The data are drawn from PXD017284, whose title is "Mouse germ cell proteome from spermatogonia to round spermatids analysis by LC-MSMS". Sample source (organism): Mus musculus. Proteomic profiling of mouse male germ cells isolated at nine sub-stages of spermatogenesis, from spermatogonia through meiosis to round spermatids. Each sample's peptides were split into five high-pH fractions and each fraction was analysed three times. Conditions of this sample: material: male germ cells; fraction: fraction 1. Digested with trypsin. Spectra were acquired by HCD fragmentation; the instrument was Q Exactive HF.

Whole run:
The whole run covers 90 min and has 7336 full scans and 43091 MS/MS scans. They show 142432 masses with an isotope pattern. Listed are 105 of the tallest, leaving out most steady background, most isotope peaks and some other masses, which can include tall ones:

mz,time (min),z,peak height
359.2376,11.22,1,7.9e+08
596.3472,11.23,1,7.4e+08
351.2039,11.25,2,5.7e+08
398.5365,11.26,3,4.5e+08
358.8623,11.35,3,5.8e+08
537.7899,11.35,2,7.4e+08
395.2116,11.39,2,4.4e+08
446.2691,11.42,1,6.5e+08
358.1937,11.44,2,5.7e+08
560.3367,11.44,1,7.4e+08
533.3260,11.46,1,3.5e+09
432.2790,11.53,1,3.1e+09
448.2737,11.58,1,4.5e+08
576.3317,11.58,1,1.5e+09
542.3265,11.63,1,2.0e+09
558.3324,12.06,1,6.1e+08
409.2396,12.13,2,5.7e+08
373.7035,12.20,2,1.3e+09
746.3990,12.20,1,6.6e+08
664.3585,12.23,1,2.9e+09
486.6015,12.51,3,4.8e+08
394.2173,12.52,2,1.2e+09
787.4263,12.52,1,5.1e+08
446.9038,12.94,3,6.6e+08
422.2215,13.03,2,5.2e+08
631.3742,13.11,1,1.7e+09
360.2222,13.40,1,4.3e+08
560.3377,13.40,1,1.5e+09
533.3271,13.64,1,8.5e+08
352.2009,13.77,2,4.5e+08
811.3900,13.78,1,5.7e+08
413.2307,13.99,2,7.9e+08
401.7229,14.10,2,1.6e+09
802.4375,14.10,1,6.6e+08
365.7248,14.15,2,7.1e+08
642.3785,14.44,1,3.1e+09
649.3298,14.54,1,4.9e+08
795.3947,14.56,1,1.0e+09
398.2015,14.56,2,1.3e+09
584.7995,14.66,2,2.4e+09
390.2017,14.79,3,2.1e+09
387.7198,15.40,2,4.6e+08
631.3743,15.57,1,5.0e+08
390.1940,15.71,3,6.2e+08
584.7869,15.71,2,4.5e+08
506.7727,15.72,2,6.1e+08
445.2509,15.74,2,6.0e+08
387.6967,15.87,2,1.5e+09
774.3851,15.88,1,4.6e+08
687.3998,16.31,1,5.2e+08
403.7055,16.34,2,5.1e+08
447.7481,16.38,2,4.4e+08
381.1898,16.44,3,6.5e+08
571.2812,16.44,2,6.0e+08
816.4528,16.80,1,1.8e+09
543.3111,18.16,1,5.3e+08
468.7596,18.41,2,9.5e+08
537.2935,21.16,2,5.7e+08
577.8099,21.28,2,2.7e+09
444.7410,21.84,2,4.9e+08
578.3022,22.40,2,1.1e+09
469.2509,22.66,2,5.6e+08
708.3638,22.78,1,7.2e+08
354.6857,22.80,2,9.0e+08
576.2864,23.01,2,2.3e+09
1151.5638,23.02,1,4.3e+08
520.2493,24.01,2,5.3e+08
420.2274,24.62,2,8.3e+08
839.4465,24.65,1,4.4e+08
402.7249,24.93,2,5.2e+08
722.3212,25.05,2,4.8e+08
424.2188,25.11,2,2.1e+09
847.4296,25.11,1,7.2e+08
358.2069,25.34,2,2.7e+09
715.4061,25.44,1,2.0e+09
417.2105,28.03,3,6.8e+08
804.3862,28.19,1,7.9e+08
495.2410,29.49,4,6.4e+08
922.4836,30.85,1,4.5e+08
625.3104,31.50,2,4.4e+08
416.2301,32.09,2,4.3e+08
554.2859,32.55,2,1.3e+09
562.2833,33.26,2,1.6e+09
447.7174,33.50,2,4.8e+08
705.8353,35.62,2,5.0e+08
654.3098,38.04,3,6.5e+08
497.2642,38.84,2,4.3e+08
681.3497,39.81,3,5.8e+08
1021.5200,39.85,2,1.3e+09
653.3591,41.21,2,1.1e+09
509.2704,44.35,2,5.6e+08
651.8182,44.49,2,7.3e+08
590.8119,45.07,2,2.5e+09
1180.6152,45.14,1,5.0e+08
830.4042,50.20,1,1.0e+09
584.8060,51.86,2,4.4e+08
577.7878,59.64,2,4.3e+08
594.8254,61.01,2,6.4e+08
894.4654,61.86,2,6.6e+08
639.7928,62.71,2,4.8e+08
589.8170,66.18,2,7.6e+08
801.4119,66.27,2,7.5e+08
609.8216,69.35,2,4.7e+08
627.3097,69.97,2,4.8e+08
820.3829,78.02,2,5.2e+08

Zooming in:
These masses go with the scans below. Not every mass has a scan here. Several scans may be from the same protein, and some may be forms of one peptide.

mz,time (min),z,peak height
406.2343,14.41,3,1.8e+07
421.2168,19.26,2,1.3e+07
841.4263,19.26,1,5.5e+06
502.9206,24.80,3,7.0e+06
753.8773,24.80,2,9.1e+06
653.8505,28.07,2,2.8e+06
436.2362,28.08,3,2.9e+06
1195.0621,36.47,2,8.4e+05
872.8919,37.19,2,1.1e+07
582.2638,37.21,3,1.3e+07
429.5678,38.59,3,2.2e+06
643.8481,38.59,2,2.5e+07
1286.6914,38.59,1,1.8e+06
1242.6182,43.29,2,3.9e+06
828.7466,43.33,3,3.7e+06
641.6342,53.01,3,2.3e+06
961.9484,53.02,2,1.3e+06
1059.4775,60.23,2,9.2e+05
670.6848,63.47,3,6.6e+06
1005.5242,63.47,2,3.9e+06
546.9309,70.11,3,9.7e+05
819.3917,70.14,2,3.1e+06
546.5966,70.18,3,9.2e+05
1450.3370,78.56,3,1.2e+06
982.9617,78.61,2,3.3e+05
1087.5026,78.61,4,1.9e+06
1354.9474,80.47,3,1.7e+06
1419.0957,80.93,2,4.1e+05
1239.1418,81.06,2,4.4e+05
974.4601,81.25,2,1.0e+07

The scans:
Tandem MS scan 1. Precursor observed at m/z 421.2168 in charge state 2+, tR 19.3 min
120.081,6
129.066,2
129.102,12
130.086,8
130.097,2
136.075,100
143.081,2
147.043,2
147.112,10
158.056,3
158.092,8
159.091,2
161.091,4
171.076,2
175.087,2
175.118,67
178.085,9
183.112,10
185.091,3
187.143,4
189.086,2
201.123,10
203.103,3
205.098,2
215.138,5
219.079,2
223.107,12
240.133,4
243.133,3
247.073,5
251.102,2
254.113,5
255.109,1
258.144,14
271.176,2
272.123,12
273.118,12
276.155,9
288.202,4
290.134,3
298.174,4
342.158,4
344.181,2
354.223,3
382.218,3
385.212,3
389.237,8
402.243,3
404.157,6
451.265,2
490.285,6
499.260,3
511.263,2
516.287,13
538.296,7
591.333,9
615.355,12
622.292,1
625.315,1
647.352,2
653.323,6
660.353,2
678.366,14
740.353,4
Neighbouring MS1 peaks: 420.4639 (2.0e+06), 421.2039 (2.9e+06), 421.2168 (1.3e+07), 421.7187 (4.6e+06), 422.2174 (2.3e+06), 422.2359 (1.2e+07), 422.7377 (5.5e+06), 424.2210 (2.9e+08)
What each peak is:
| m/z | ion |
|---|---|
| 147.112 | y1 |
| 276.155 | y2 |
| 389.237 | y3 |
| 490.285 | y4 |
| 591.333 | y5 |
| 678.366 | y6 |
| 251.102 | b2 |
| 129.102 | y1-H2O |
| 130.086 | y1-NH3 |
| 258.144 | y2-H2O |
| 660.353 | y6-H2O |
| 223.107 | a2 |
| 272.123 | int. STT-H2O |
| 290.134 | int. STT |
| 344.181 | int. TLE |
| 136.075 | immonium Y |
ID: YSTTLEK
Reliability: 0.99
From: Spliceosome associated factor 3, U4/U6 recycling protein (Sart3, Q9JLI8)

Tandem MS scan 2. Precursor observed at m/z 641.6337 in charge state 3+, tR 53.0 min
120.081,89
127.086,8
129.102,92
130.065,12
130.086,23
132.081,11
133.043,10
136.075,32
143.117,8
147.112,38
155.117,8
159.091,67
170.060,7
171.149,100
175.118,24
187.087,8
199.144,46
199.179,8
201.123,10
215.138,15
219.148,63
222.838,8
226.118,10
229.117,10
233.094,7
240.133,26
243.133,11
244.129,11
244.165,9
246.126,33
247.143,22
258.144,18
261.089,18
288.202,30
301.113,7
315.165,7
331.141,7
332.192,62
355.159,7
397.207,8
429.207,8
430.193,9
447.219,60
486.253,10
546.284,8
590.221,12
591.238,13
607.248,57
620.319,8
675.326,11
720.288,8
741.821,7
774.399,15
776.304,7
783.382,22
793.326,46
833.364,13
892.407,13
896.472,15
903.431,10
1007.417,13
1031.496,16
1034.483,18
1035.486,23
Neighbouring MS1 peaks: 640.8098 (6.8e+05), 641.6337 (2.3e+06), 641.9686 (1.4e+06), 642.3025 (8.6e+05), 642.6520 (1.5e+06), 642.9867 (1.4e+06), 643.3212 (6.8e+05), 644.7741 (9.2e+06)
What each peak is:
| m/z | ion |
|---|---|
| 147.112 | y1 |
| 332.192 | y3 |
| 447.219 | y4 |
| 607.248 | y5 |
| 793.326 | y6 |
| 1007.417 | y8 |
| 741.821 | y12++ |
| 199.144 | b2 |
| 1031.496 | b9 |
| 129.102 | y1-H2O |
| 130.086 | y1-NH3 |
| 258.144 | y2-NH3 |
| 315.165 | y3-NH3 |
| 429.207 | y4-H2O |
| 430.193 | y4-NH3 |
| 590.221 | y5-NH3 |
| 776.304 | y6-NH3 |
| 171.149 | a2 |
| 215.138 | int. LE-CO |
| 233.094 | int. TM |
| 243.133 | int. LE |
| 244.129 | int. KD |
| 301.113 | int. N(deam)GQ |
| 486.253 | int. LEKD |
| 133.043 | immonium C(cam) |
| 159.091 | immonium W |
ID: VVLEKDTMDVWC(cam)N(deam)GQK
Reliability: 0.99
From: Fas apoptotic inhibitory molecule 1 (Faim, Q9WUD8)

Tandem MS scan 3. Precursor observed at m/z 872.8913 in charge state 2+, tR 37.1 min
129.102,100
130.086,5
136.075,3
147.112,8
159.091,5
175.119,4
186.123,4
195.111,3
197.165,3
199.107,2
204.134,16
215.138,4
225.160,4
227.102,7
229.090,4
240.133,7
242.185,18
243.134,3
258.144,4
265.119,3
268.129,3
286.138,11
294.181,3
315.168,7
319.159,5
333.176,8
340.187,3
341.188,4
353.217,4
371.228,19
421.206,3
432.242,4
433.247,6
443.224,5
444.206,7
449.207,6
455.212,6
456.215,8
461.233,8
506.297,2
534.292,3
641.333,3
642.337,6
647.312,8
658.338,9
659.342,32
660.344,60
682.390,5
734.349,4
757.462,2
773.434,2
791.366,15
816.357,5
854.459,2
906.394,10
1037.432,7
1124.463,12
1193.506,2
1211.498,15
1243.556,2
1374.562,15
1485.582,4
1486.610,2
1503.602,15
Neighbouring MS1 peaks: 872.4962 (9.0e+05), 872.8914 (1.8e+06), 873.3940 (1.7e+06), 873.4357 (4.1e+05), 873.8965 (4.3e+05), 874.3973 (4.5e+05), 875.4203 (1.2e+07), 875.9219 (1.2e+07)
What each peak is:
| m/z | ion |
|---|---|
| 147.112 | y1 |
| 204.134 | y2 |
| 333.176 | y3 |
| 461.233 | y4 |
| 647.312 | y5 |
| 734.349 | y6 |
| 791.366 | y7 |
| 906.394 | y8 |
| 1037.432 | y9 |
| 1124.463 | y10 |
| 1211.498 | y11 |
| 1374.562 | y12 |
| 1503.602 | y13 |
| 816.357 | y14++ |
| 242.185 | b2 |
| 371.228 | b3 |
| 534.292 | b4 |
| 129.102 | y1-H2O |
| 130.086 | y1-NH3 |
| 186.123 | y2-H2O |
| 315.168 | y3-H2O |
| 443.224 | y4-H2O |
| 444.206 | y4-NH3 |
| 1485.582 | y13-H2O |
| 225.160 | b2-NH3 |
| 353.217 | b3-H2O |
| 506.297 | a4 |
| 240.133 | int. KE-H2O |
| 258.144 | int. KE |
| 421.206 | int. KEY |
| 136.075 | immonium Y |
| 159.091 | immonium W |
ID: LKEYSSMDGSWQEGK
Reliability: 0.99
From: Sphingosine-1-phosphate lyase 1 (Sgpl1, Q8R0X7)

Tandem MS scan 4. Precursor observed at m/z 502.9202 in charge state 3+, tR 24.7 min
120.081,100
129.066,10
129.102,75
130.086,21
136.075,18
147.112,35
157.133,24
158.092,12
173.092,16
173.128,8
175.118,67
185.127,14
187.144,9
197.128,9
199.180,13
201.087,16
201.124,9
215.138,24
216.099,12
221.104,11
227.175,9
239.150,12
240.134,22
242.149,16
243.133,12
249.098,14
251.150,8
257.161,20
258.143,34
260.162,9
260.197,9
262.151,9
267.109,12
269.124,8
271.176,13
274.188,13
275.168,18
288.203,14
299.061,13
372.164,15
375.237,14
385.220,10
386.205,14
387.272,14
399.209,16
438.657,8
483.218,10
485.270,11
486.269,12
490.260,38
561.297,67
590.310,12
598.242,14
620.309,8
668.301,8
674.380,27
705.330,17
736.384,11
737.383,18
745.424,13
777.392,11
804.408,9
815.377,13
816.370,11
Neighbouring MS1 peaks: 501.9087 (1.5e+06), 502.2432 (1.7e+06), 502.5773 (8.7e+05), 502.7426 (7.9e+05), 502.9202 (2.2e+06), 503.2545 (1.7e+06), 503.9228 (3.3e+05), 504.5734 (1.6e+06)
What each peak is:
| m/z | ion |
|---|---|
| 147.112 | y1 |
| 275.168 | y2 |
| 490.260 | y4 |
| 561.297 | y5 |
| 674.380 | y6 |
| 745.424 | y7 |
| 257.161 | b2 |
| 385.220 | b3 |
| 129.102 | y1-H2O |
| 130.086 | y1-NH3 |
| 258.143 | y2-NH3 |
| 386.205 | y3-NH3 |
| 239.150 | b2-H2O |
| 240.134 | b2-NH3 |
| 120.081 | b2-H2O++ |
| 483.218 | b4-NH3 |
| 598.242 | b5-NH3 |
| 815.377 | b7-H2O |
| 157.133 | int. AL-CO |
| 185.127 | int. AL |
| 216.099 | int. SQ |
ID: QKQDDFALASQQK
Reliability: 0.99
From: 3-ketoacyl-CoA thiolase A, peroxisomal (Acaa1a, Q921H8)

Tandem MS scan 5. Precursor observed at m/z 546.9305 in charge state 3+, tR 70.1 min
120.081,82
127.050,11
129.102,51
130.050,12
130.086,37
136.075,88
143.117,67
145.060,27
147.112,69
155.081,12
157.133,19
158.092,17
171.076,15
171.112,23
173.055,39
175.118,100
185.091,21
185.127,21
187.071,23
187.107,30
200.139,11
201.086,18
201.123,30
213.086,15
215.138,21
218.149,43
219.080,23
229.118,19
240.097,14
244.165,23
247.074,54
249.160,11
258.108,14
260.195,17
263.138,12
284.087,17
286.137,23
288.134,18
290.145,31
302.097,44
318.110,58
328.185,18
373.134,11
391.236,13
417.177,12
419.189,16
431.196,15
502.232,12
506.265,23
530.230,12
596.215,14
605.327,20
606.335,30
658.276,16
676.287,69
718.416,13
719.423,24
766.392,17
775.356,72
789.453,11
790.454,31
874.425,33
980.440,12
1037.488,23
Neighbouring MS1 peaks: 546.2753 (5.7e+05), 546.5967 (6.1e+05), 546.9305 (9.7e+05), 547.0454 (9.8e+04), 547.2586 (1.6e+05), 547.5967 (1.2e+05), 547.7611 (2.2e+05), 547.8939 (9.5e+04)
What each peak is:
| m/z | ion |
|---|---|
| 175.118 | y1 |
| 290.145 | y2 |
| 419.189 | y3 |
| 676.287 | y5 |
| 775.356 | y6 |
| 874.425 | y7 |
| 1037.488 | y8 |
| 171.112 | b2 |
| 286.137 | b3 |
| 417.177 | b4 |
| 158.092 | y1-NH3 |
| 658.276 | y5-H2O |
| 143.117 | a2 |
| 318.110 | int. DMA |
| 328.185 | int. VVE |
| 373.134 | int. QED |
| 431.196 | int. DMAL |
| 136.075 | immonium Y |
ID: AVDMALYVVEQEDR isolated at M+1
Reliability: 0.99
From: Lysophosphatidic acid phosphatase type 6 (Acp6, Q8BP40)

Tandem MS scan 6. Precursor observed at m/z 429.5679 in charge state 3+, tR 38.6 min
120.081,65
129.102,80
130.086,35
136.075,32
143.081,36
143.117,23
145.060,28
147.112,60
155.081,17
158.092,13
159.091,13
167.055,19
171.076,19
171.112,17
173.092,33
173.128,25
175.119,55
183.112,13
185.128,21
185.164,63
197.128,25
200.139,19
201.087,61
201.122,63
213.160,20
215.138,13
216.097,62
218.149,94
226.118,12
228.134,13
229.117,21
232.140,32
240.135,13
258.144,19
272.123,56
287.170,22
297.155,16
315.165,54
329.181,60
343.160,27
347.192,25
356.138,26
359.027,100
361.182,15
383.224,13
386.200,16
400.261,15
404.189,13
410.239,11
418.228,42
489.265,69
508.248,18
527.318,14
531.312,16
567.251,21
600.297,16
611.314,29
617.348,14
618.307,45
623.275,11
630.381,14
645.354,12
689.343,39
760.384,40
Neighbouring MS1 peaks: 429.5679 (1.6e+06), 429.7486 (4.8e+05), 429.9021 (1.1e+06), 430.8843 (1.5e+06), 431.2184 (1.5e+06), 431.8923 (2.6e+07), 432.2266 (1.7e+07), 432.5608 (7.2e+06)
What each peak is:
| m/z | ion |
|---|---|
| 147.112 | y1 |
| 218.149 | y2 |
| 347.192 | y3 |
| 418.228 | y4 |
| 489.265 | y5 |
| 618.307 | y6 |
| 689.343 | y7 |
| 760.384 | y8 |
| 213.160 | b2 |
| 527.318 | b6 |
| 129.102 | y1-H2O |
| 130.086 | y1-NH3 |
| 200.139 | y2-H2O |
| 201.122 | y2-NH3 |
| 329.181 | y3-H2O |
| 600.297 | y6-H2O |
| 410.239 | b5-H2O |
| 185.164 | a2 |
| 216.097 | int. SGA |
| 228.134 | int. GAV |
| 240.135 | int. LSG-H2O |
| 258.144 | int. LSG |
| 272.123 | int. AAE |
| 315.165 | int. SGAV |
| 343.160 | int. AAEA |
ID: VLSGAVAAEAAEAK
Reliability: 0.99
From: Spliceosome associated factor 3, U4/U6 recycling protein (Sart3, Q9JLI8)

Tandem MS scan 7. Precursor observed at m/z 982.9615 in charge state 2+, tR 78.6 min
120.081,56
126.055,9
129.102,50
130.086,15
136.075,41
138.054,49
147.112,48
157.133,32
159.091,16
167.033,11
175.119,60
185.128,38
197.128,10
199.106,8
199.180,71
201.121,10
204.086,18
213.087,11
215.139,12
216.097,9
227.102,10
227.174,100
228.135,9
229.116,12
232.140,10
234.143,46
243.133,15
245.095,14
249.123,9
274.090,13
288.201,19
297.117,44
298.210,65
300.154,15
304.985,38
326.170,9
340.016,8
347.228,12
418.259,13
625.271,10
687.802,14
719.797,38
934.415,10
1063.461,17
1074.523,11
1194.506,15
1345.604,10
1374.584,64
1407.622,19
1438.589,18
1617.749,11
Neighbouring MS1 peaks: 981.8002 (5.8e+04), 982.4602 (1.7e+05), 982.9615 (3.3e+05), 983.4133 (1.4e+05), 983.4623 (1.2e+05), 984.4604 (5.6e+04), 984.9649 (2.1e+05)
What each peak is:
| m/z | ion |
|---|---|
| 175.119 | y1 |
| 288.201 | y2 |
| 934.415 | y7 |
| 1063.461 | y8 |
| 1194.506 | y9 |
| 1438.589 | y11 |
| 719.797 | y11++ |
| 227.174 | b2 |
| 298.210 | b3 |
| 1374.584 | y11-CH4SO |
| 687.802 | y11-CH4SO++ |
| 199.180 | a2 |
| 300.154 | int. ALD |
| 326.170 | int. LDP |
ID: LLALDPM(ox)MEQEMEEIR isolated at M+1
Reliability: 0.95
From: Serine/threonine-protein kinase 4 (Stk4, Q9JI11)

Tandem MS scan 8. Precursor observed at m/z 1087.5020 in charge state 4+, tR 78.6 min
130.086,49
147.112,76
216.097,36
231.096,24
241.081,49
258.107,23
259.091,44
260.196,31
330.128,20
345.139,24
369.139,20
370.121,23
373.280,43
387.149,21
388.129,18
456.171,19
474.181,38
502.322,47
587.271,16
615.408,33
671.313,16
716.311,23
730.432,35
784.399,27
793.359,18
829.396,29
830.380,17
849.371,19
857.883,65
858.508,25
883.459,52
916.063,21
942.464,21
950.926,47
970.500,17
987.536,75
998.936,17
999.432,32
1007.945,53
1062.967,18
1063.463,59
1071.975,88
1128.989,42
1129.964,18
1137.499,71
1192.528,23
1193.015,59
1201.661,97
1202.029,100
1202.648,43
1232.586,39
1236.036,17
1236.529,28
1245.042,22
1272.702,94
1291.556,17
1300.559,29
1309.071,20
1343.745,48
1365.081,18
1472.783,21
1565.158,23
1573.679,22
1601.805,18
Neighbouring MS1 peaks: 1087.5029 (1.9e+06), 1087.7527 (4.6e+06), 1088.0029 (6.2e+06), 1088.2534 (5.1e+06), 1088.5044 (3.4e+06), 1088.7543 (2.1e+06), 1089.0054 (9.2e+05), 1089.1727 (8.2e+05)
What each peak is:
| m/z | ion |
|---|---|
| 147.112 | y1 |
| 260.196 | y2 |
| 373.280 | y3 |
| 502.322 | y4 |
| 615.408 | y5 |
| 730.432 | y6 |
| 987.536 | y8 |
| 1201.661 | y10 |
| 1272.702 | y11 |
| 1343.745 | y12 |
| 1472.783 | y13 |
| 1601.805 | y14 |
| 671.313 | b5 |
| 784.399 | b6 |
| 883.459 | b7 |
| 970.500 | b8 |
| 1232.586 | b10 |
| 793.359 | b13++ |
| 857.883 | b14++ |
| 950.926 | b15++ |
| 1007.945 | b16++ |
| 1071.975 | b17++ |
| 1137.499 | b18++ |
| 1245.042 | b20++ |
| 1309.071 | b21++ |
| 916.063 | b22+++ |
| 1573.679 | b26++ |
| 130.086 | y1-NH3 |
| 849.371 | b14-NH3++ |
| 998.936 | b16-H2O++ |
| 999.432 | b16-NH3++ |
| 1062.967 | b17-H2O++ |
| 1063.463 | b17-NH3++ |
| 1128.989 | b18-NH3++ |
| 1192.528 | b19-H2O++ |
| 1193.015 | b19-NH3++ |
| 1236.036 | b20-H2O++ |
| 1236.529 | b20-NH3++ |
| 1300.559 | b21-NH3++ |
| 1365.081 | b22-NH3++ |
| 1565.158 | b26-NH3++ |
| 216.097 | int. QS |
| 231.096 | int. TE |
| 241.081 | int. EE-H2O |
| 258.107 | int. EQ |
| 259.091 | int. EE |
| 330.128 | int. EEA |
| 345.139 | int. SQE |
| 369.139 | int. EEQ-H2O |
| 387.149 | int. EEQ |
| 474.181 | int. SQEE |
ID: QREEQLVSFDSHEEWNQMQSQEEEAAITEQDLELIK
Reliability: 0.99
From: Syntaxin-12 (Stx12, Q9ER00)

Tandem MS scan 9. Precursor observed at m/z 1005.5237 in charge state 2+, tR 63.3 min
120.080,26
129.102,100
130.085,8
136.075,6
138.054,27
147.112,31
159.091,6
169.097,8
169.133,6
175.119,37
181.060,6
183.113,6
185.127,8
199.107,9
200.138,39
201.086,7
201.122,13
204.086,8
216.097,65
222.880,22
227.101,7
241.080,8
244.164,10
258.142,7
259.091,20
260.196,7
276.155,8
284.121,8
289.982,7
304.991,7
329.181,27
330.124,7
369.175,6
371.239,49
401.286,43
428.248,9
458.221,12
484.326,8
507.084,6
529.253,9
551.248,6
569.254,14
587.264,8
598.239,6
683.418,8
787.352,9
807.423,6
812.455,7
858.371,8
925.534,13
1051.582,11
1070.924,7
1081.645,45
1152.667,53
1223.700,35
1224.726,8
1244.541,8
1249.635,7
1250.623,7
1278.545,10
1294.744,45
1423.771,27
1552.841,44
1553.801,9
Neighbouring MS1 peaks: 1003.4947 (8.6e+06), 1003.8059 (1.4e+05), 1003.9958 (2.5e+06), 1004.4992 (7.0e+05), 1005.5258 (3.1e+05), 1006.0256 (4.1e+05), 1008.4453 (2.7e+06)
What each peak is:
| m/z | ion |
|---|---|
| 175.119 | y1 |
| 371.239 | y3 |
| 484.326 | y4 |
| 683.418 | y6 |
| 812.455 | y7 |
| 925.534 | y8 |
| 1081.645 | y10 |
| 1152.667 | y11 |
| 1223.700 | y12 |
| 1294.744 | y13 |
| 1423.771 | y14 |
| 1552.841 | y15 |
| 259.091 | b2 |
| 330.124 | b3 |
| 458.221 | b4 |
| 587.264 | b5 |
| 787.352 | b7 |
| 858.371 | b8 |
| 241.080 | b2-H2O |
| 569.254 | b5-H2O |
| 185.127 | int. AI |
| 200.138 | int. AK |
| 201.086 | int. EA |
| 258.142 | int. KE |
| 329.181 | int. EAK |
ID: EEAKEEAAAGVLEQAIPVR
Reliability: 0.99
From: Exosome complex component 10 (Exosc10, P56960)

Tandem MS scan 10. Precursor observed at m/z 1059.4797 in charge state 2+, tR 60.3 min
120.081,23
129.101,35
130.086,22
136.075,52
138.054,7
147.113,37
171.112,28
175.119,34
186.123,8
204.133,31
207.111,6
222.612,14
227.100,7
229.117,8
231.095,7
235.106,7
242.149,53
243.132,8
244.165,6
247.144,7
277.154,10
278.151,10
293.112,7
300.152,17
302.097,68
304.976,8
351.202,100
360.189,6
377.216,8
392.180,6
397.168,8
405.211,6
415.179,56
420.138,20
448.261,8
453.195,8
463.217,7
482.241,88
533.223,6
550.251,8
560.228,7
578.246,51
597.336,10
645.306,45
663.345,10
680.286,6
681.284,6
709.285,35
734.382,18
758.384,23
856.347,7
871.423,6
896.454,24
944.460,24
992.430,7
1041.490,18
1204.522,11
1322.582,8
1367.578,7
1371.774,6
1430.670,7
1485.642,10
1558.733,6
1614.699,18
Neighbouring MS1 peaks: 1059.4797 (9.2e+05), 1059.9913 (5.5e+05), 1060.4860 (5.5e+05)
What each peak is:
| m/z | ion |
|---|---|
| 147.113 | y1 |
| 278.151 | y2 |
| 377.216 | y3 |
| 448.261 | y4 |
| 663.345 | y6 |
| 734.382 | y7 |
| 1322.582 | y12 |
| 1485.642 | y13 |
| 1614.699 | y14 |
| 171.112 | b2 |
| 242.149 | b3 |
| 405.211 | b4 |
| 129.101 | y1-H2O |
| 130.086 | y1-NH3 |
| 360.189 | y3-NH3 |
| 392.180 | int. YVE |
| 463.217 | int. AYVE |
| 136.075 | immonium Y |
ID: GLAYVEYEN(deam)ESQASQAVMK
Reliability: 0.90
From: Spliceosome associated factor 3, U4/U6 recycling protein (Sart3, Q9JLI8)

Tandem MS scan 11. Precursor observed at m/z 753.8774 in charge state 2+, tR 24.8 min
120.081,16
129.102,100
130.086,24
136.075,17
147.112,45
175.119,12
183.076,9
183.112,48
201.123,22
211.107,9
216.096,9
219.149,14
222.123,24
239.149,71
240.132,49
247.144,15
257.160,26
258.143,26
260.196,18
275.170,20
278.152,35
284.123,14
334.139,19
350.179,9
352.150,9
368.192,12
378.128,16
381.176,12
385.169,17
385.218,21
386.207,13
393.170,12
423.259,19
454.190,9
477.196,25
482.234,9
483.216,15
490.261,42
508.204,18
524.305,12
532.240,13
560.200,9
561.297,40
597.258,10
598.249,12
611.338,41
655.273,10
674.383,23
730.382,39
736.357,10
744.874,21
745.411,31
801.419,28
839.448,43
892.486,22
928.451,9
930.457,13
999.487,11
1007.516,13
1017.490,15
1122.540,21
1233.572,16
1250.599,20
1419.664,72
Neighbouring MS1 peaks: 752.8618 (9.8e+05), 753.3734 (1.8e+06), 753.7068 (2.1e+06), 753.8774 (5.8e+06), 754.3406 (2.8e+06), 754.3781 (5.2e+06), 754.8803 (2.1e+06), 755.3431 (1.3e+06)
Same neutral mass as scan 4, at another charge and at about the same time. Shared peaks include that scan's b2, b3, y1, y2, y4, y5, y6 and y7.
What each peak is:
| m/z | ion |
|---|---|
| 147.112 | y1 |
| 275.170 | y2 |
| 490.261 | y4 |
| 561.297 | y5 |
| 674.383 | y6 |
| 745.411 | y7 |
| 892.486 | y8 |
| 1007.516 | y9 |
| 1122.540 | y10 |
| 1250.599 | y11 |
| 257.160 | b2 |
| 385.218 | b3 |
| 1017.490 | b9 |
| 129.102 | y1-H2O |
| 130.086 | y1-NH3 |
| 258.143 | y2-NH3 |
| 1233.572 | y11-NH3 |
| 239.149 | b2-H2O |
| 240.132 | b2-NH3 |
| 368.192 | b3-NH3 |
| 482.234 | b4-H2O |
| 483.216 | b4-NH3 |
| 597.258 | b5-H2O |
| 598.249 | b5-NH3 |
| 928.451 | b8-H2O |
| 999.487 | b9-H2O |
| 744.874 | parent-H2O++ |
| 216.096 | int. SQ |
| 334.139 | int. DFA |
| 378.128 | int. DDF |
| 120.081 | immonium F |
ID: QKQDDFALASQQK
Reliability: 0.99
From: 3-ketoacyl-CoA thiolase A, peroxisomal (Acaa1a, Q921H8)

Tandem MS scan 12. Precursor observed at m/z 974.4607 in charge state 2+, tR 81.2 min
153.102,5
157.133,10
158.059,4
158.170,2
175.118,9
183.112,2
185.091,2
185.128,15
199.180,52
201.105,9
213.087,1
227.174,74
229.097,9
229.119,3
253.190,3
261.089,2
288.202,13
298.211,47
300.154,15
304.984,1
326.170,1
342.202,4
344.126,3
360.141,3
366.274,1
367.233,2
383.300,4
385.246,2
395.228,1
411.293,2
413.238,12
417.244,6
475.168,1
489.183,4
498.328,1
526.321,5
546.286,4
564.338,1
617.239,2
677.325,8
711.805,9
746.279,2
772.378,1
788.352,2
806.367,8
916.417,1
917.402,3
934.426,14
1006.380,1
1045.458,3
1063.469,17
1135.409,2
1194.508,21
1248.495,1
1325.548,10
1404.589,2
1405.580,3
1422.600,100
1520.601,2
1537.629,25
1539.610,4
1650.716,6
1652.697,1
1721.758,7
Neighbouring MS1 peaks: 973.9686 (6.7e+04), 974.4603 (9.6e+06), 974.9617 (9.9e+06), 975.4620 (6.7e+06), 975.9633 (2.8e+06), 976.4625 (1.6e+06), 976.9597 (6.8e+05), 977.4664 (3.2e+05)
What each peak is:
| m/z | ion |
|---|---|
| 175.118 | y1 |
| 288.202 | y2 |
| 417.244 | y3 |
| 546.286 | y4 |
| 677.325 | y5 |
| 806.367 | y6 |
| 934.426 | y7 |
| 1063.469 | y8 |
| 1194.508 | y9 |
| 1325.548 | y10 |
| 1422.600 | y11 |
| 711.805 | y11++ |
| 1537.629 | y12 |
| 1650.716 | y13 |
| 1721.758 | y14 |
| 227.174 | b2 |
| 298.211 | b3 |
| 411.293 | b4 |
| 526.321 | b5 |
| 788.352 | y6-H2O |
| 916.417 | y7-H2O |
| 917.402 | y7-NH3 |
| 1045.458 | y8-H2O |
| 1404.589 | y11-H2O |
| 1405.580 | y11-NH3 |
| 1520.601 | y12-NH3 |
| 199.180 | a2 |
| 383.300 | a4 |
| 498.328 | a5 |
| 157.133 | int. LA-CO |
| 185.091 | int. DP-CO |
| 185.128 | int. LA |
| 201.105 | int. PM-CO |
| 213.087 | int. DP |
| 229.097 | int. PM |
| 229.119 | int. LD |
| 261.089 | int. ME |
| 300.154 | int. ALD |
| 326.170 | int. LDP |
| 344.126 | int. DPM |
| 360.141 | int. PMM |
| 413.238 | int. LALD |
| 475.168 | int. DPMM |
| 489.183 | int. PMME |
| 617.239 | int. PMMEQ |
| 746.279 | int. PMMEQE |
ID: LLALDPMMEQEMEEIR
Reliability: 0.99
From: Serine/threonine-protein kinase 4 (Stk4, Q9JI11)

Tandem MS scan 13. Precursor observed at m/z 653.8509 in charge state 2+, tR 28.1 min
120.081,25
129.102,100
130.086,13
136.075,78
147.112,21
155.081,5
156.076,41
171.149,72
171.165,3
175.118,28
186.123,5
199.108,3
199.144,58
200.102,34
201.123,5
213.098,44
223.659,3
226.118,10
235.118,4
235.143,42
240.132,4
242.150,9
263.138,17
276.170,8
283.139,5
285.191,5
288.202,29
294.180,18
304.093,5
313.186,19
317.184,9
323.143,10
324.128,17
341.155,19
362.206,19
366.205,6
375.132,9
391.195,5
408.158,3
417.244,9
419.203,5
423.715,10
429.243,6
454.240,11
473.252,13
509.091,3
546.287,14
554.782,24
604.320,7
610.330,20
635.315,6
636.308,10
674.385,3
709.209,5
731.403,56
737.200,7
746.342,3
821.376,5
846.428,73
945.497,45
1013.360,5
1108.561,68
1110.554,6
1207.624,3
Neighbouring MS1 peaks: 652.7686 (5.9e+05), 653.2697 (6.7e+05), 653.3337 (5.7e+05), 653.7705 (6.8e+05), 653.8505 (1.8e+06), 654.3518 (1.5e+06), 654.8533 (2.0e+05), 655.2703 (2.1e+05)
What each peak is:
| m/z | ion |
|---|---|
| 175.118 | y1 |
| 288.202 | y2 |
| 417.244 | y3 |
| 546.287 | y4 |
| 674.385 | y5 |
| 731.403 | y6 |
| 366.205 | y6++ |
| 846.428 | y7 |
| 423.715 | y7++ |
| 945.497 | y8 |
| 473.252 | y8++ |
| 1108.561 | y9 |
| 554.782 | y9++ |
| 1207.624 | y10 |
| 604.320 | y10++ |
| 199.144 | b2 |
| 362.206 | b3 |
| 171.149 | a2 |
| 186.123 | int. GK |
| 235.143 | int. VY-CO |
| 263.138 | int. VY |
| 136.075 | immonium Y |
ID: VVYVDGKEEIR
Reliability: 0.99
From: Fas apoptotic inhibitory molecule 1 (Faim, Q9WUD8)

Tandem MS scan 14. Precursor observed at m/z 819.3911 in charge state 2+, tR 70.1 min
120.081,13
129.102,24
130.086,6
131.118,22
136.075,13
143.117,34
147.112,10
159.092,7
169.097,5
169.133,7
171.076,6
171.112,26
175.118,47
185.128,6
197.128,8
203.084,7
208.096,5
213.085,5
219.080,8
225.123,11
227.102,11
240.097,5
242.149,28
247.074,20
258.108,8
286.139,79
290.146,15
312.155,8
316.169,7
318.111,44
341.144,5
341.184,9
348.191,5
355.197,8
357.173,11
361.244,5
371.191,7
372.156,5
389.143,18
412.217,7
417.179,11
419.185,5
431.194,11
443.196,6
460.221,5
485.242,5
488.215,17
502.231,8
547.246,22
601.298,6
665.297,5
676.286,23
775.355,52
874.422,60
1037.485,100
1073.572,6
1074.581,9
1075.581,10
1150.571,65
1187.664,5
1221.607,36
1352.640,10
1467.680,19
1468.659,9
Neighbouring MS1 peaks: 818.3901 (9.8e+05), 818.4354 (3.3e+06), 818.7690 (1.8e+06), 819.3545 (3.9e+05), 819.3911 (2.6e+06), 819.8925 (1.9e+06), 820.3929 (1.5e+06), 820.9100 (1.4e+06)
What each peak is:
| m/z | ion |
|---|---|
| 175.118 | y1 |
| 290.146 | y2 |
| 419.185 | y3 |
| 547.246 | y4 |
| 676.286 | y5 |
| 775.355 | y6 |
| 874.422 | y7 |
| 1037.485 | y8 |
| 1150.571 | y9 |
| 1221.607 | y10 |
| 1352.640 | y11 |
| 1467.680 | y12 |
| 171.112 | b2 |
| 286.139 | b3 |
| 417.179 | b4 |
| 488.215 | b5 |
| 601.298 | b6 |
| 143.117 | a2 |
| 460.221 | a5 |
| 185.128 | int. AL |
| 203.084 | int. MA |
| 219.080 | int. DM-CO |
| 240.097 | int. EQ-H2O |
| 247.074 | int. DM |
| 258.108 | int. EQ |
| 316.169 | int. MAL |
| 318.111 | int. DMA |
| 348.191 | int. ALY |
| 357.173 | int. VEQ |
| 431.194 | int. DMAL |
| 136.075 | immonium Y |
ID: AVDMALYVVEQEDR
Reliability: 0.99
From: Lysophosphatidic acid phosphatase type 6 (Acp6, Q8BP40)

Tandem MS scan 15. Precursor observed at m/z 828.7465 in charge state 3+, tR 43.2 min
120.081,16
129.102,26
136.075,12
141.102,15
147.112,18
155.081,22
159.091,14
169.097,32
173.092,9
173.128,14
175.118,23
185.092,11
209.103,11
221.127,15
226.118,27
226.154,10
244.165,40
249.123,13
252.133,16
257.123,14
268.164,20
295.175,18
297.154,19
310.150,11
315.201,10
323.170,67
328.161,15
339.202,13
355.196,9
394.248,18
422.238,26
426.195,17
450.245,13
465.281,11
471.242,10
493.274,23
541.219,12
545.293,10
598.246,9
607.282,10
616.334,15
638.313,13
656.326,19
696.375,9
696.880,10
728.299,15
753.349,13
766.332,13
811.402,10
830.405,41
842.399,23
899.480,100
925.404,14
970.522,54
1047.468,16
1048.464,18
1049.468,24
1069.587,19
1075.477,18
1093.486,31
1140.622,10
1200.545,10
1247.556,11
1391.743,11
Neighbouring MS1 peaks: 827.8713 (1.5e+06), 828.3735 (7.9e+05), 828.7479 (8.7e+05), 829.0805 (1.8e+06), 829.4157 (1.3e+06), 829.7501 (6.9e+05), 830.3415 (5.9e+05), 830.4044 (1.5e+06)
What each peak is:
| m/z | ion |
|---|---|
| 147.112 | y1 |
| 244.165 | y2 |
| 315.201 | y3 |
| 545.293 | y5 |
| 616.334 | y6 |
| 899.480 | y9 |
| 450.245 | y9++ |
| 970.522 | y10 |
| 1069.587 | y11 |
| 1140.622 | y12 |
| 1391.743 | y15 |
| 696.375 | y15++ |
| 257.123 | b3 |
| 328.161 | b4 |
| 753.349 | b8 |
| 925.404 | b10 |
| 1093.486 | b12 |
| 1247.556 | b14 |
| 129.102 | y1-H2O |
| 226.154 | y2-H2O |
| 310.150 | b4-H2O |
| 607.282 | b7-NH3 |
| 1075.477 | b12-H2O |
| 226.118 | int. GPA |
| 252.133 | int. PGP |
| 268.164 | int. PAV |
| 297.154 | int. APQ |
| 323.170 | int. GPAP |
| 339.202 | int. PAVA |
| 355.196 | int. VAPS |
| 422.238 | int. PGPAV |
| 426.195 | int. PQAE |
| 493.274 | int. PGPAVA |
| 541.219 | int. PQAEN(deam) |
| 598.246 | int. PQAEN(deam)G |
| 696.880 | y15++ iso1 |
ID: QGAAPQAEN(deam)GPAPGPAVAPSVATEAPK
Reliability: 0.95
From: Spliceosome associated factor 3, U4/U6 recycling protein (Sart3, Q9JLI8)

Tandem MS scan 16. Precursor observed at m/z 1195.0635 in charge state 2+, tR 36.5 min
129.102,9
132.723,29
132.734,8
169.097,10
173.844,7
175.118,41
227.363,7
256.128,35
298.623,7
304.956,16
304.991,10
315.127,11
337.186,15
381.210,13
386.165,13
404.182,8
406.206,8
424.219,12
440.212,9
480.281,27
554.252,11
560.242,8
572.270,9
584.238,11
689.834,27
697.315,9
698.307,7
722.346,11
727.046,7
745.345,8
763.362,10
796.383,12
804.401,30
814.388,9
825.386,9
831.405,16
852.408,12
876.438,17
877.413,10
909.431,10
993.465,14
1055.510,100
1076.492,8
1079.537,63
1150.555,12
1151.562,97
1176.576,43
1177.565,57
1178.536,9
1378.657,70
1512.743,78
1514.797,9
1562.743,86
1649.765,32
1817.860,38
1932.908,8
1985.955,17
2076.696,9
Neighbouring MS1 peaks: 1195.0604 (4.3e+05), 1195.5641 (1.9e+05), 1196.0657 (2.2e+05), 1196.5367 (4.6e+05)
What each peak is:
| m/z | ion |
|---|---|
| 175.118 | y1 |
| 1055.510 | y11 |
| 1378.657 | y14 |
| 689.834 | y14++ |
| 1562.743 | y16 |
| 1649.765 | y17 |
| 825.386 | y17++ |
| 1817.860 | y19 |
| 909.431 | y19++ |
| 1985.955 | y21 |
| 993.465 | y21++ |
| 1079.537 | y23++ |
| 1151.562 | y25++ |
| 404.182 | b5 |
| 572.270 | b7 |
| 852.408 | y18-NH3++ |
| 315.127 | b4-H2O |
| 386.165 | b5-H2O |
| 554.252 | b7-H2O |
| 722.346 | b9-H2O |
| 169.097 | int. AP |
| 256.128 | int. PAS |
| 337.186 | int. APAP |
| 424.219 | int. PAPAS |
| 440.212 | int. PASPS |
ID: SSGTAPAPASPSPPEPGPGGEAESVR
Reliability: 0.90
From: Spastin (Spast, Q9QYY8)

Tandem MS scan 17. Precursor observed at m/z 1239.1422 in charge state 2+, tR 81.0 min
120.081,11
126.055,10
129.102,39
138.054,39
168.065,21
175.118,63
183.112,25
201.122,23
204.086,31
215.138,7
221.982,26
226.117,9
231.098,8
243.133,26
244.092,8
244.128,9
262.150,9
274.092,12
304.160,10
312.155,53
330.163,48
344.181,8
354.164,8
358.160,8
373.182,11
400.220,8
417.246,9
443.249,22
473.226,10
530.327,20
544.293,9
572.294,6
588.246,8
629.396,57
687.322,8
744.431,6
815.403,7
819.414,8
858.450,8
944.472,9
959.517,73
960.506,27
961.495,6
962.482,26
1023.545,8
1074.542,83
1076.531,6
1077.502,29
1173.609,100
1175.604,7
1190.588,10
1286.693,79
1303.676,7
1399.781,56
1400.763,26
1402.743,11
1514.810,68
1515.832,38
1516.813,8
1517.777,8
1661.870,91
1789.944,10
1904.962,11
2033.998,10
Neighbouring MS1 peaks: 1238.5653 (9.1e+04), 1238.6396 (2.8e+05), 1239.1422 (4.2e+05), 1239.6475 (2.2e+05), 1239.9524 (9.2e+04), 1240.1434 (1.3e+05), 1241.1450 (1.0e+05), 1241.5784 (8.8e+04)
What each peak is:
| m/z | ion |
|---|---|
| 175.118 | y1 |
| 304.160 | y2 |
| 417.246 | y3 |
| 530.327 | y4 |
| 629.396 | y5 |
| 744.431 | y6 |
| 959.517 | y8 |
| 1074.542 | y9 |
| 1173.609 | y10 |
| 1286.693 | y11 |
| 1399.781 | y12 |
| 1514.810 | y13 |
| 1661.870 | y14 |
| 1789.944 | y15 |
| 1904.962 | y16 |
| 2033.998 | y17 |
| 201.122 | b2 |
| 330.163 | b3 |
| 443.249 | b4 |
| 572.294 | b5 |
| 687.322 | b6 |
| 815.403 | b7 |
| 962.482 | b8 |
| 1077.502 | b9 |
| 1190.588 | b10 |
| 1303.676 | b11 |
| 1402.743 | b12 |
| 1517.777 | b13 |
| 400.220 | y3-NH3 |
| 183.112 | b2-H2O |
| 312.155 | b3-H2O |
| 944.472 | b8-H2O |
| 544.293 | a5 |
| 215.138 | int. EL-CO |
| 231.098 | int. TE |
| 243.133 | int. EL |
| 244.128 | int. DK |
| 344.181 | int. TEL |
| 358.160 | int. LED |
| 473.226 | int. TELE |
| 120.081 | immonium F |
ID: VTELEDKFDLLVDTNDVILER isolated at M+1
Reliability: 0.99
From: Exosome complex component 10 (Exosc10, P56960)

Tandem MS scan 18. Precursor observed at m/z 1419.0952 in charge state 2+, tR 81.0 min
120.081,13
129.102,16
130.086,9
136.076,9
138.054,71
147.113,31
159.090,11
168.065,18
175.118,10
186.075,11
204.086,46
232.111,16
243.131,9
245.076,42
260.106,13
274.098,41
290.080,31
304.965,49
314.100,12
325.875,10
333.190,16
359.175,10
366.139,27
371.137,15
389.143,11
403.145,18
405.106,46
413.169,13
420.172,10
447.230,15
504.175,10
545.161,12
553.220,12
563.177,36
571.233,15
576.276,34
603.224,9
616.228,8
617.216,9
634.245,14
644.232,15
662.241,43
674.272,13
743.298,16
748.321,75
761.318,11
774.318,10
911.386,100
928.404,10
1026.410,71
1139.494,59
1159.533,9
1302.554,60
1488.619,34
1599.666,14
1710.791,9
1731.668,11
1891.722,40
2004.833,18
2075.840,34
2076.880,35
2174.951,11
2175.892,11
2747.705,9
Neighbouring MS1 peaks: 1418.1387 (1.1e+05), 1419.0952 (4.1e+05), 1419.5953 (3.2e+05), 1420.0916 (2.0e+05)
What each peak is: none made
ID: none found

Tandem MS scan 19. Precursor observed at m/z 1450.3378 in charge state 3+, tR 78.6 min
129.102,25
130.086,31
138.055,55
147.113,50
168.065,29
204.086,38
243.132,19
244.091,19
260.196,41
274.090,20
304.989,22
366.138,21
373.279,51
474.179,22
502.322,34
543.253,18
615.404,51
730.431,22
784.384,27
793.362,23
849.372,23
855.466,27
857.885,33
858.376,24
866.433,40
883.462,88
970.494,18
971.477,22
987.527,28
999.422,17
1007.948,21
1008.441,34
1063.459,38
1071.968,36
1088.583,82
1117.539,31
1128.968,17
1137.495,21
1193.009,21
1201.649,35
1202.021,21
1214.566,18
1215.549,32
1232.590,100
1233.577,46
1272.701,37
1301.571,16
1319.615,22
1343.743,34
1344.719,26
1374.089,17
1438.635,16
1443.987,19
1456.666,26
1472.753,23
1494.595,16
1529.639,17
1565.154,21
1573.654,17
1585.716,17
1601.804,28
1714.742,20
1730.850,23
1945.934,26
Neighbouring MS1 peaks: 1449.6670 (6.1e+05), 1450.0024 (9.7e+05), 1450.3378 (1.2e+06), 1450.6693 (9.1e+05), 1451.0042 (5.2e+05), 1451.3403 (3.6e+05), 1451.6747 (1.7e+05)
What each peak is:
| m/z | ion |
|---|---|
| 147.113 | y1 |
| 260.196 | y2 |
| 373.279 | y3 |
| 502.322 | y4 |
| 615.404 | y5 |
| 730.431 | y6 |
| 987.527 | y8 |
| 1088.583 | y9 |
| 1201.649 | y10 |
| 1272.701 | y11 |
| 1343.743 | y12 |
| 1472.753 | y13 |
| 1601.804 | y14 |
| 1730.850 | y15 |
| 1945.934 | y17 |
| 543.253 | b4 |
| 784.384 | b6 |
| 883.462 | b7 |
| 970.494 | b8 |
| 1117.539 | b9 |
| 1232.590 | b10 |
| 1319.615 | b11 |
| 1456.666 | b12 |
| 1585.716 | b13 |
| 793.362 | b13++ |
| 1714.742 | b14 |
| 857.885 | b14++ |
| 1007.948 | b16++ |
| 1071.968 | b17++ |
| 1137.495 | b18++ |
| 1573.654 | b26++ |
| 129.102 | y1-H2O |
| 130.086 | y1-NH3 |
| 866.433 | b7-NH3 |
| 1214.566 | b10-H2O |
| 1215.549 | b10-NH3 |
| 849.372 | b14-NH3++ |
| 999.422 | b16-NH3++ |
| 1063.459 | b17-NH3++ |
| 1128.968 | b18-NH3++ |
| 1193.009 | b19-NH3++ |
| 1529.639 | b25-NH3++ |
| 1565.154 | b26-NH3++ |
| 855.466 | a7 |
| 1443.987 | parent-NH3+++ |
| 243.132 | int. LE |
| 244.091 | int. QD |
| 474.179 | int. SQEE |
ID: QREEQLVSFDSHEEWNQMQSQEEEAAITEQDLELIK isolated at M+2
Reliability: 0.95
From: Syntaxin-12 (Stx12, Q9ER00)

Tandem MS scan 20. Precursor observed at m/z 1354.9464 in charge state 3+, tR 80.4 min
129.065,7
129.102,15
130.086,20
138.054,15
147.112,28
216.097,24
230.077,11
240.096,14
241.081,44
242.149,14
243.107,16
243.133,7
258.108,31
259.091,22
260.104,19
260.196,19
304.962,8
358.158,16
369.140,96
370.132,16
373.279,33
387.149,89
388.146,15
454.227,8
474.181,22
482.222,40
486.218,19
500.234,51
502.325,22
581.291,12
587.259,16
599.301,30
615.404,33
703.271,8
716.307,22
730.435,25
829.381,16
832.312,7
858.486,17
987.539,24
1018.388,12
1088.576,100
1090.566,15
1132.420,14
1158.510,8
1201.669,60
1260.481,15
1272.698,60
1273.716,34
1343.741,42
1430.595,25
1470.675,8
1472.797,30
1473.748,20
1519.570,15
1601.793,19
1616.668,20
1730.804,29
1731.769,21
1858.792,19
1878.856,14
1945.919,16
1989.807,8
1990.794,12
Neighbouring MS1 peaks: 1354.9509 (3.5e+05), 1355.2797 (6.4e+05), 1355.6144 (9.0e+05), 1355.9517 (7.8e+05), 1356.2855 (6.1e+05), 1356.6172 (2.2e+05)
Against scan 8, this peptide measures about 284.16 Da lighter. Shared peaks include that scan's y4, y5, y6, y8, y10, y11, y12 and y13. Moved by the same mass: that scan's b5 to 387.149 (b3 here), b6 to 500.234 (b4 here), b7 to 599.301 (b5 here).
What each peak is:
| m/z | ion |
|---|---|
| 147.112 | y1 |
| 260.196 | y2 |
| 373.279 | y3 |
| 502.325 | y4 |
| 615.404 | y5 |
| 730.435 | y6 |
| 858.486 | y7 |
| 987.539 | y8 |
| 1088.576 | y9 |
| 1201.669 | y10 |
| 1272.698 | y11 |
| 1343.741 | y12 |
| 1472.797 | y13 |
| 259.091 | b2 |
| 387.149 | b3 |
| 500.234 | b4 |
| 599.301 | b5 |
| 1430.595 | b12 |
| 1616.668 | b13 |
| 1858.792 | b15 |
| 1989.807 | b16 |
| 129.102 | y1-H2O |
| 130.086 | y1-NH3 |
| 241.081 | b2-H2O |
| 369.140 | b3-H2O |
| 370.132 | b3-NH3 |
| 482.222 | b4-H2O |
| 581.291 | b5-H2O |
| 216.097 | int. QS |
| 240.096 | int. EQ-H2O |
| 242.149 | int. QL |
| 243.107 | int. NQ |
| 243.133 | int. LE |
| 258.108 | int. EQ |
| 260.104 | int. QM |
| 358.158 | int. DLE |
| 474.181 | int. SQEE |
| 486.218 | int. EQDL |
| 1990.794 | b16 iso1 |
ID: EEQLVSFDSHEEWNQMQSQEEEAAITEQDLELIK
Reliability: 0.99
From: Syntaxin-12 (Stx12, Q9ER00)

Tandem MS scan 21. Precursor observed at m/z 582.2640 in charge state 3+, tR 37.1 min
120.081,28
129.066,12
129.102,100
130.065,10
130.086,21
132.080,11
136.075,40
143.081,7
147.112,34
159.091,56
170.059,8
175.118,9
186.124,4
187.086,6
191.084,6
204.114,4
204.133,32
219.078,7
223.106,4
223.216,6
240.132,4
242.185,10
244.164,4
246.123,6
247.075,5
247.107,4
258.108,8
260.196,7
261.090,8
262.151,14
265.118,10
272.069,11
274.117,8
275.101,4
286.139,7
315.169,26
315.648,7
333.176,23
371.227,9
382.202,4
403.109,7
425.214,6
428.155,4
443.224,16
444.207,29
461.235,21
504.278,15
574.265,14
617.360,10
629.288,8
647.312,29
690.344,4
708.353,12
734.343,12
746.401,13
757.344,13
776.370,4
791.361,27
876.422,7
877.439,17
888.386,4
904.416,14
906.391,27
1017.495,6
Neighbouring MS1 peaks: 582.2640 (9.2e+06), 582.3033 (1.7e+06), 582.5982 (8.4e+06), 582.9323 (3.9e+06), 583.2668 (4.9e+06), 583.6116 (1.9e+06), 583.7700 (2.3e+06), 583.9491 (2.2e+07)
Same neutral mass as scan 3, in a different charge state and at about the same time. The peaks in common include that scan's y1, y2, y3, y4, y5, y6, y7 and y8.
What each peak is:
| m/z | ion |
|---|---|
| 147.112 | y1 |
| 204.133 | y2 |
| 333.176 | y3 |
| 461.235 | y4 |
| 647.312 | y5 |
| 734.343 | y6 |
| 791.361 | y7 |
| 906.391 | y8 |
| 242.185 | b2 |
| 371.227 | b3 |
| 708.353 | b6 |
| 129.102 | y1-H2O |
| 130.086 | y1-NH3 |
| 186.124 | y2-H2O |
| 443.224 | y4-H2O |
| 444.207 | y4-NH3 |
| 315.648 | y5-NH3++ |
| 888.386 | y8-H2O |
| 690.344 | b6-H2O |
| 191.084 | int. SM-CO |
| 219.078 | int. SM |
| 246.123 | int. SW-CO |
| 247.075 | int. MD |
| 258.108 | int. QE |
| 274.117 | int. SW |
| 136.075 | immonium Y |
| 159.091 | immonium W |
ID: LKEYSSMDGSWQEGK
Reliability: 0.99
From: Sphingosine-1-phosphate lyase 1 (Sgpl1, Q8R0X7)

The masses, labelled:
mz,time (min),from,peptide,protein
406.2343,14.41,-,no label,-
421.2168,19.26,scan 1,YSTTLEK,Sart3
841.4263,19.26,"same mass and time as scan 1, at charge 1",YSTTLEK,Sart3
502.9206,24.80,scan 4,QKQDDFALASQQK,Acaa1a
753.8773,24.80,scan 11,QKQDDFALASQQK,Acaa1a
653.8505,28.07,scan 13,VVYVDGKEEIR,Faim
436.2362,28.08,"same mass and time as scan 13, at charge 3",VVYVDGKEEIR,Faim
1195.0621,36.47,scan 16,SSGTAPAPASPSPPEPGPGGEAESVR,Spast
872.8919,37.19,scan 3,LKEYSSMDGSWQEGK,Sgpl1
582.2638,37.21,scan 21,LKEYSSMDGSWQEGK,Sgpl1
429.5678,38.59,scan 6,VLSGAVAAEAAEAK,Sart3
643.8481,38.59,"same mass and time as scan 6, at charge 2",VLSGAVAAEAAEAK,Sart3
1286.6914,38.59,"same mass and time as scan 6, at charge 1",VLSGAVAAEAAEAK,Sart3
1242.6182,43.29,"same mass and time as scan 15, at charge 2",QGAAPQAEN(deam)GPAPGPAVAPSVATEAPK,Sart3
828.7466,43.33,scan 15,QGAAPQAEN(deam)GPAPGPAVAPSVATEAPK,Sart3
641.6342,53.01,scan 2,VVLEKDTMDVWC(cam)N(deam)GQK,Faim
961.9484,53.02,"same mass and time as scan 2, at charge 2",VVLEKDTMDVWC(cam)N(deam)GQK,Faim
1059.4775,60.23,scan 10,GLAYVEYEN(deam)ESQASQAVMK,Sart3
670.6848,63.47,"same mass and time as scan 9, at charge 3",EEAKEEAAAGVLEQAIPVR,Exosc10
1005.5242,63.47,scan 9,EEAKEEAAAGVLEQAIPVR,Exosc10
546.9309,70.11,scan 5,AVDMALYVVEQEDR isolated at M+1,Acp6
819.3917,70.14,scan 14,AVDMALYVVEQEDR,Acp6
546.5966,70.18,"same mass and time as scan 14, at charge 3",AVDMALYVVEQEDR,Acp6
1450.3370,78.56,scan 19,QREEQLVSFDSHEEWNQMQSQEEEAAITEQDLELIK isolated at M+2,Stx12
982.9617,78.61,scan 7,LLALDPM(ox)MEQEMEEIR isolated at M+1,Stk4
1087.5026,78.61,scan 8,QREEQLVSFDSHEEWNQMQSQEEEAAITEQDLELIK,Stx12
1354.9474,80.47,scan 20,EEQLVSFDSHEEWNQMQSQEEEAAITEQDLELIK,Stx12
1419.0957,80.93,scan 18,no label,-
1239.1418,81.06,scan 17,VTELEDKFDLLVDTNDVILER isolated at M+1,Exosc10
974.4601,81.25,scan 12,LLALDPMMEQEMEEIR,Stk4

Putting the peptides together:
- Scans 1, 6, 10 and 15: 4 peptides of Spliceosome associated factor 3, U4/U6 recycling protein (Sart3, Q9JLI8). These scans cover residues 38-51, 794-800, 842-860 and 923-949 of its 962 residues.
- Scans 2 and 13: 2 peptides of Fas apoptotic inhibitory molecule 1 (Faim, Q9WUD8). These scans cover residues 31-41 and 111-126 of its 179 residues.
- Scans 8, 19 and 20: 2 peptides of Syntaxin-12 (Stx12, Q9ER00). These scans cover residues 147-182 of its 274 residues.
- Scans 9 and 17: 2 peptides of Exosome complex component 10 (Exosc10, P56960). These scans cover residues 103-123 and 752-770 of its 887 residues.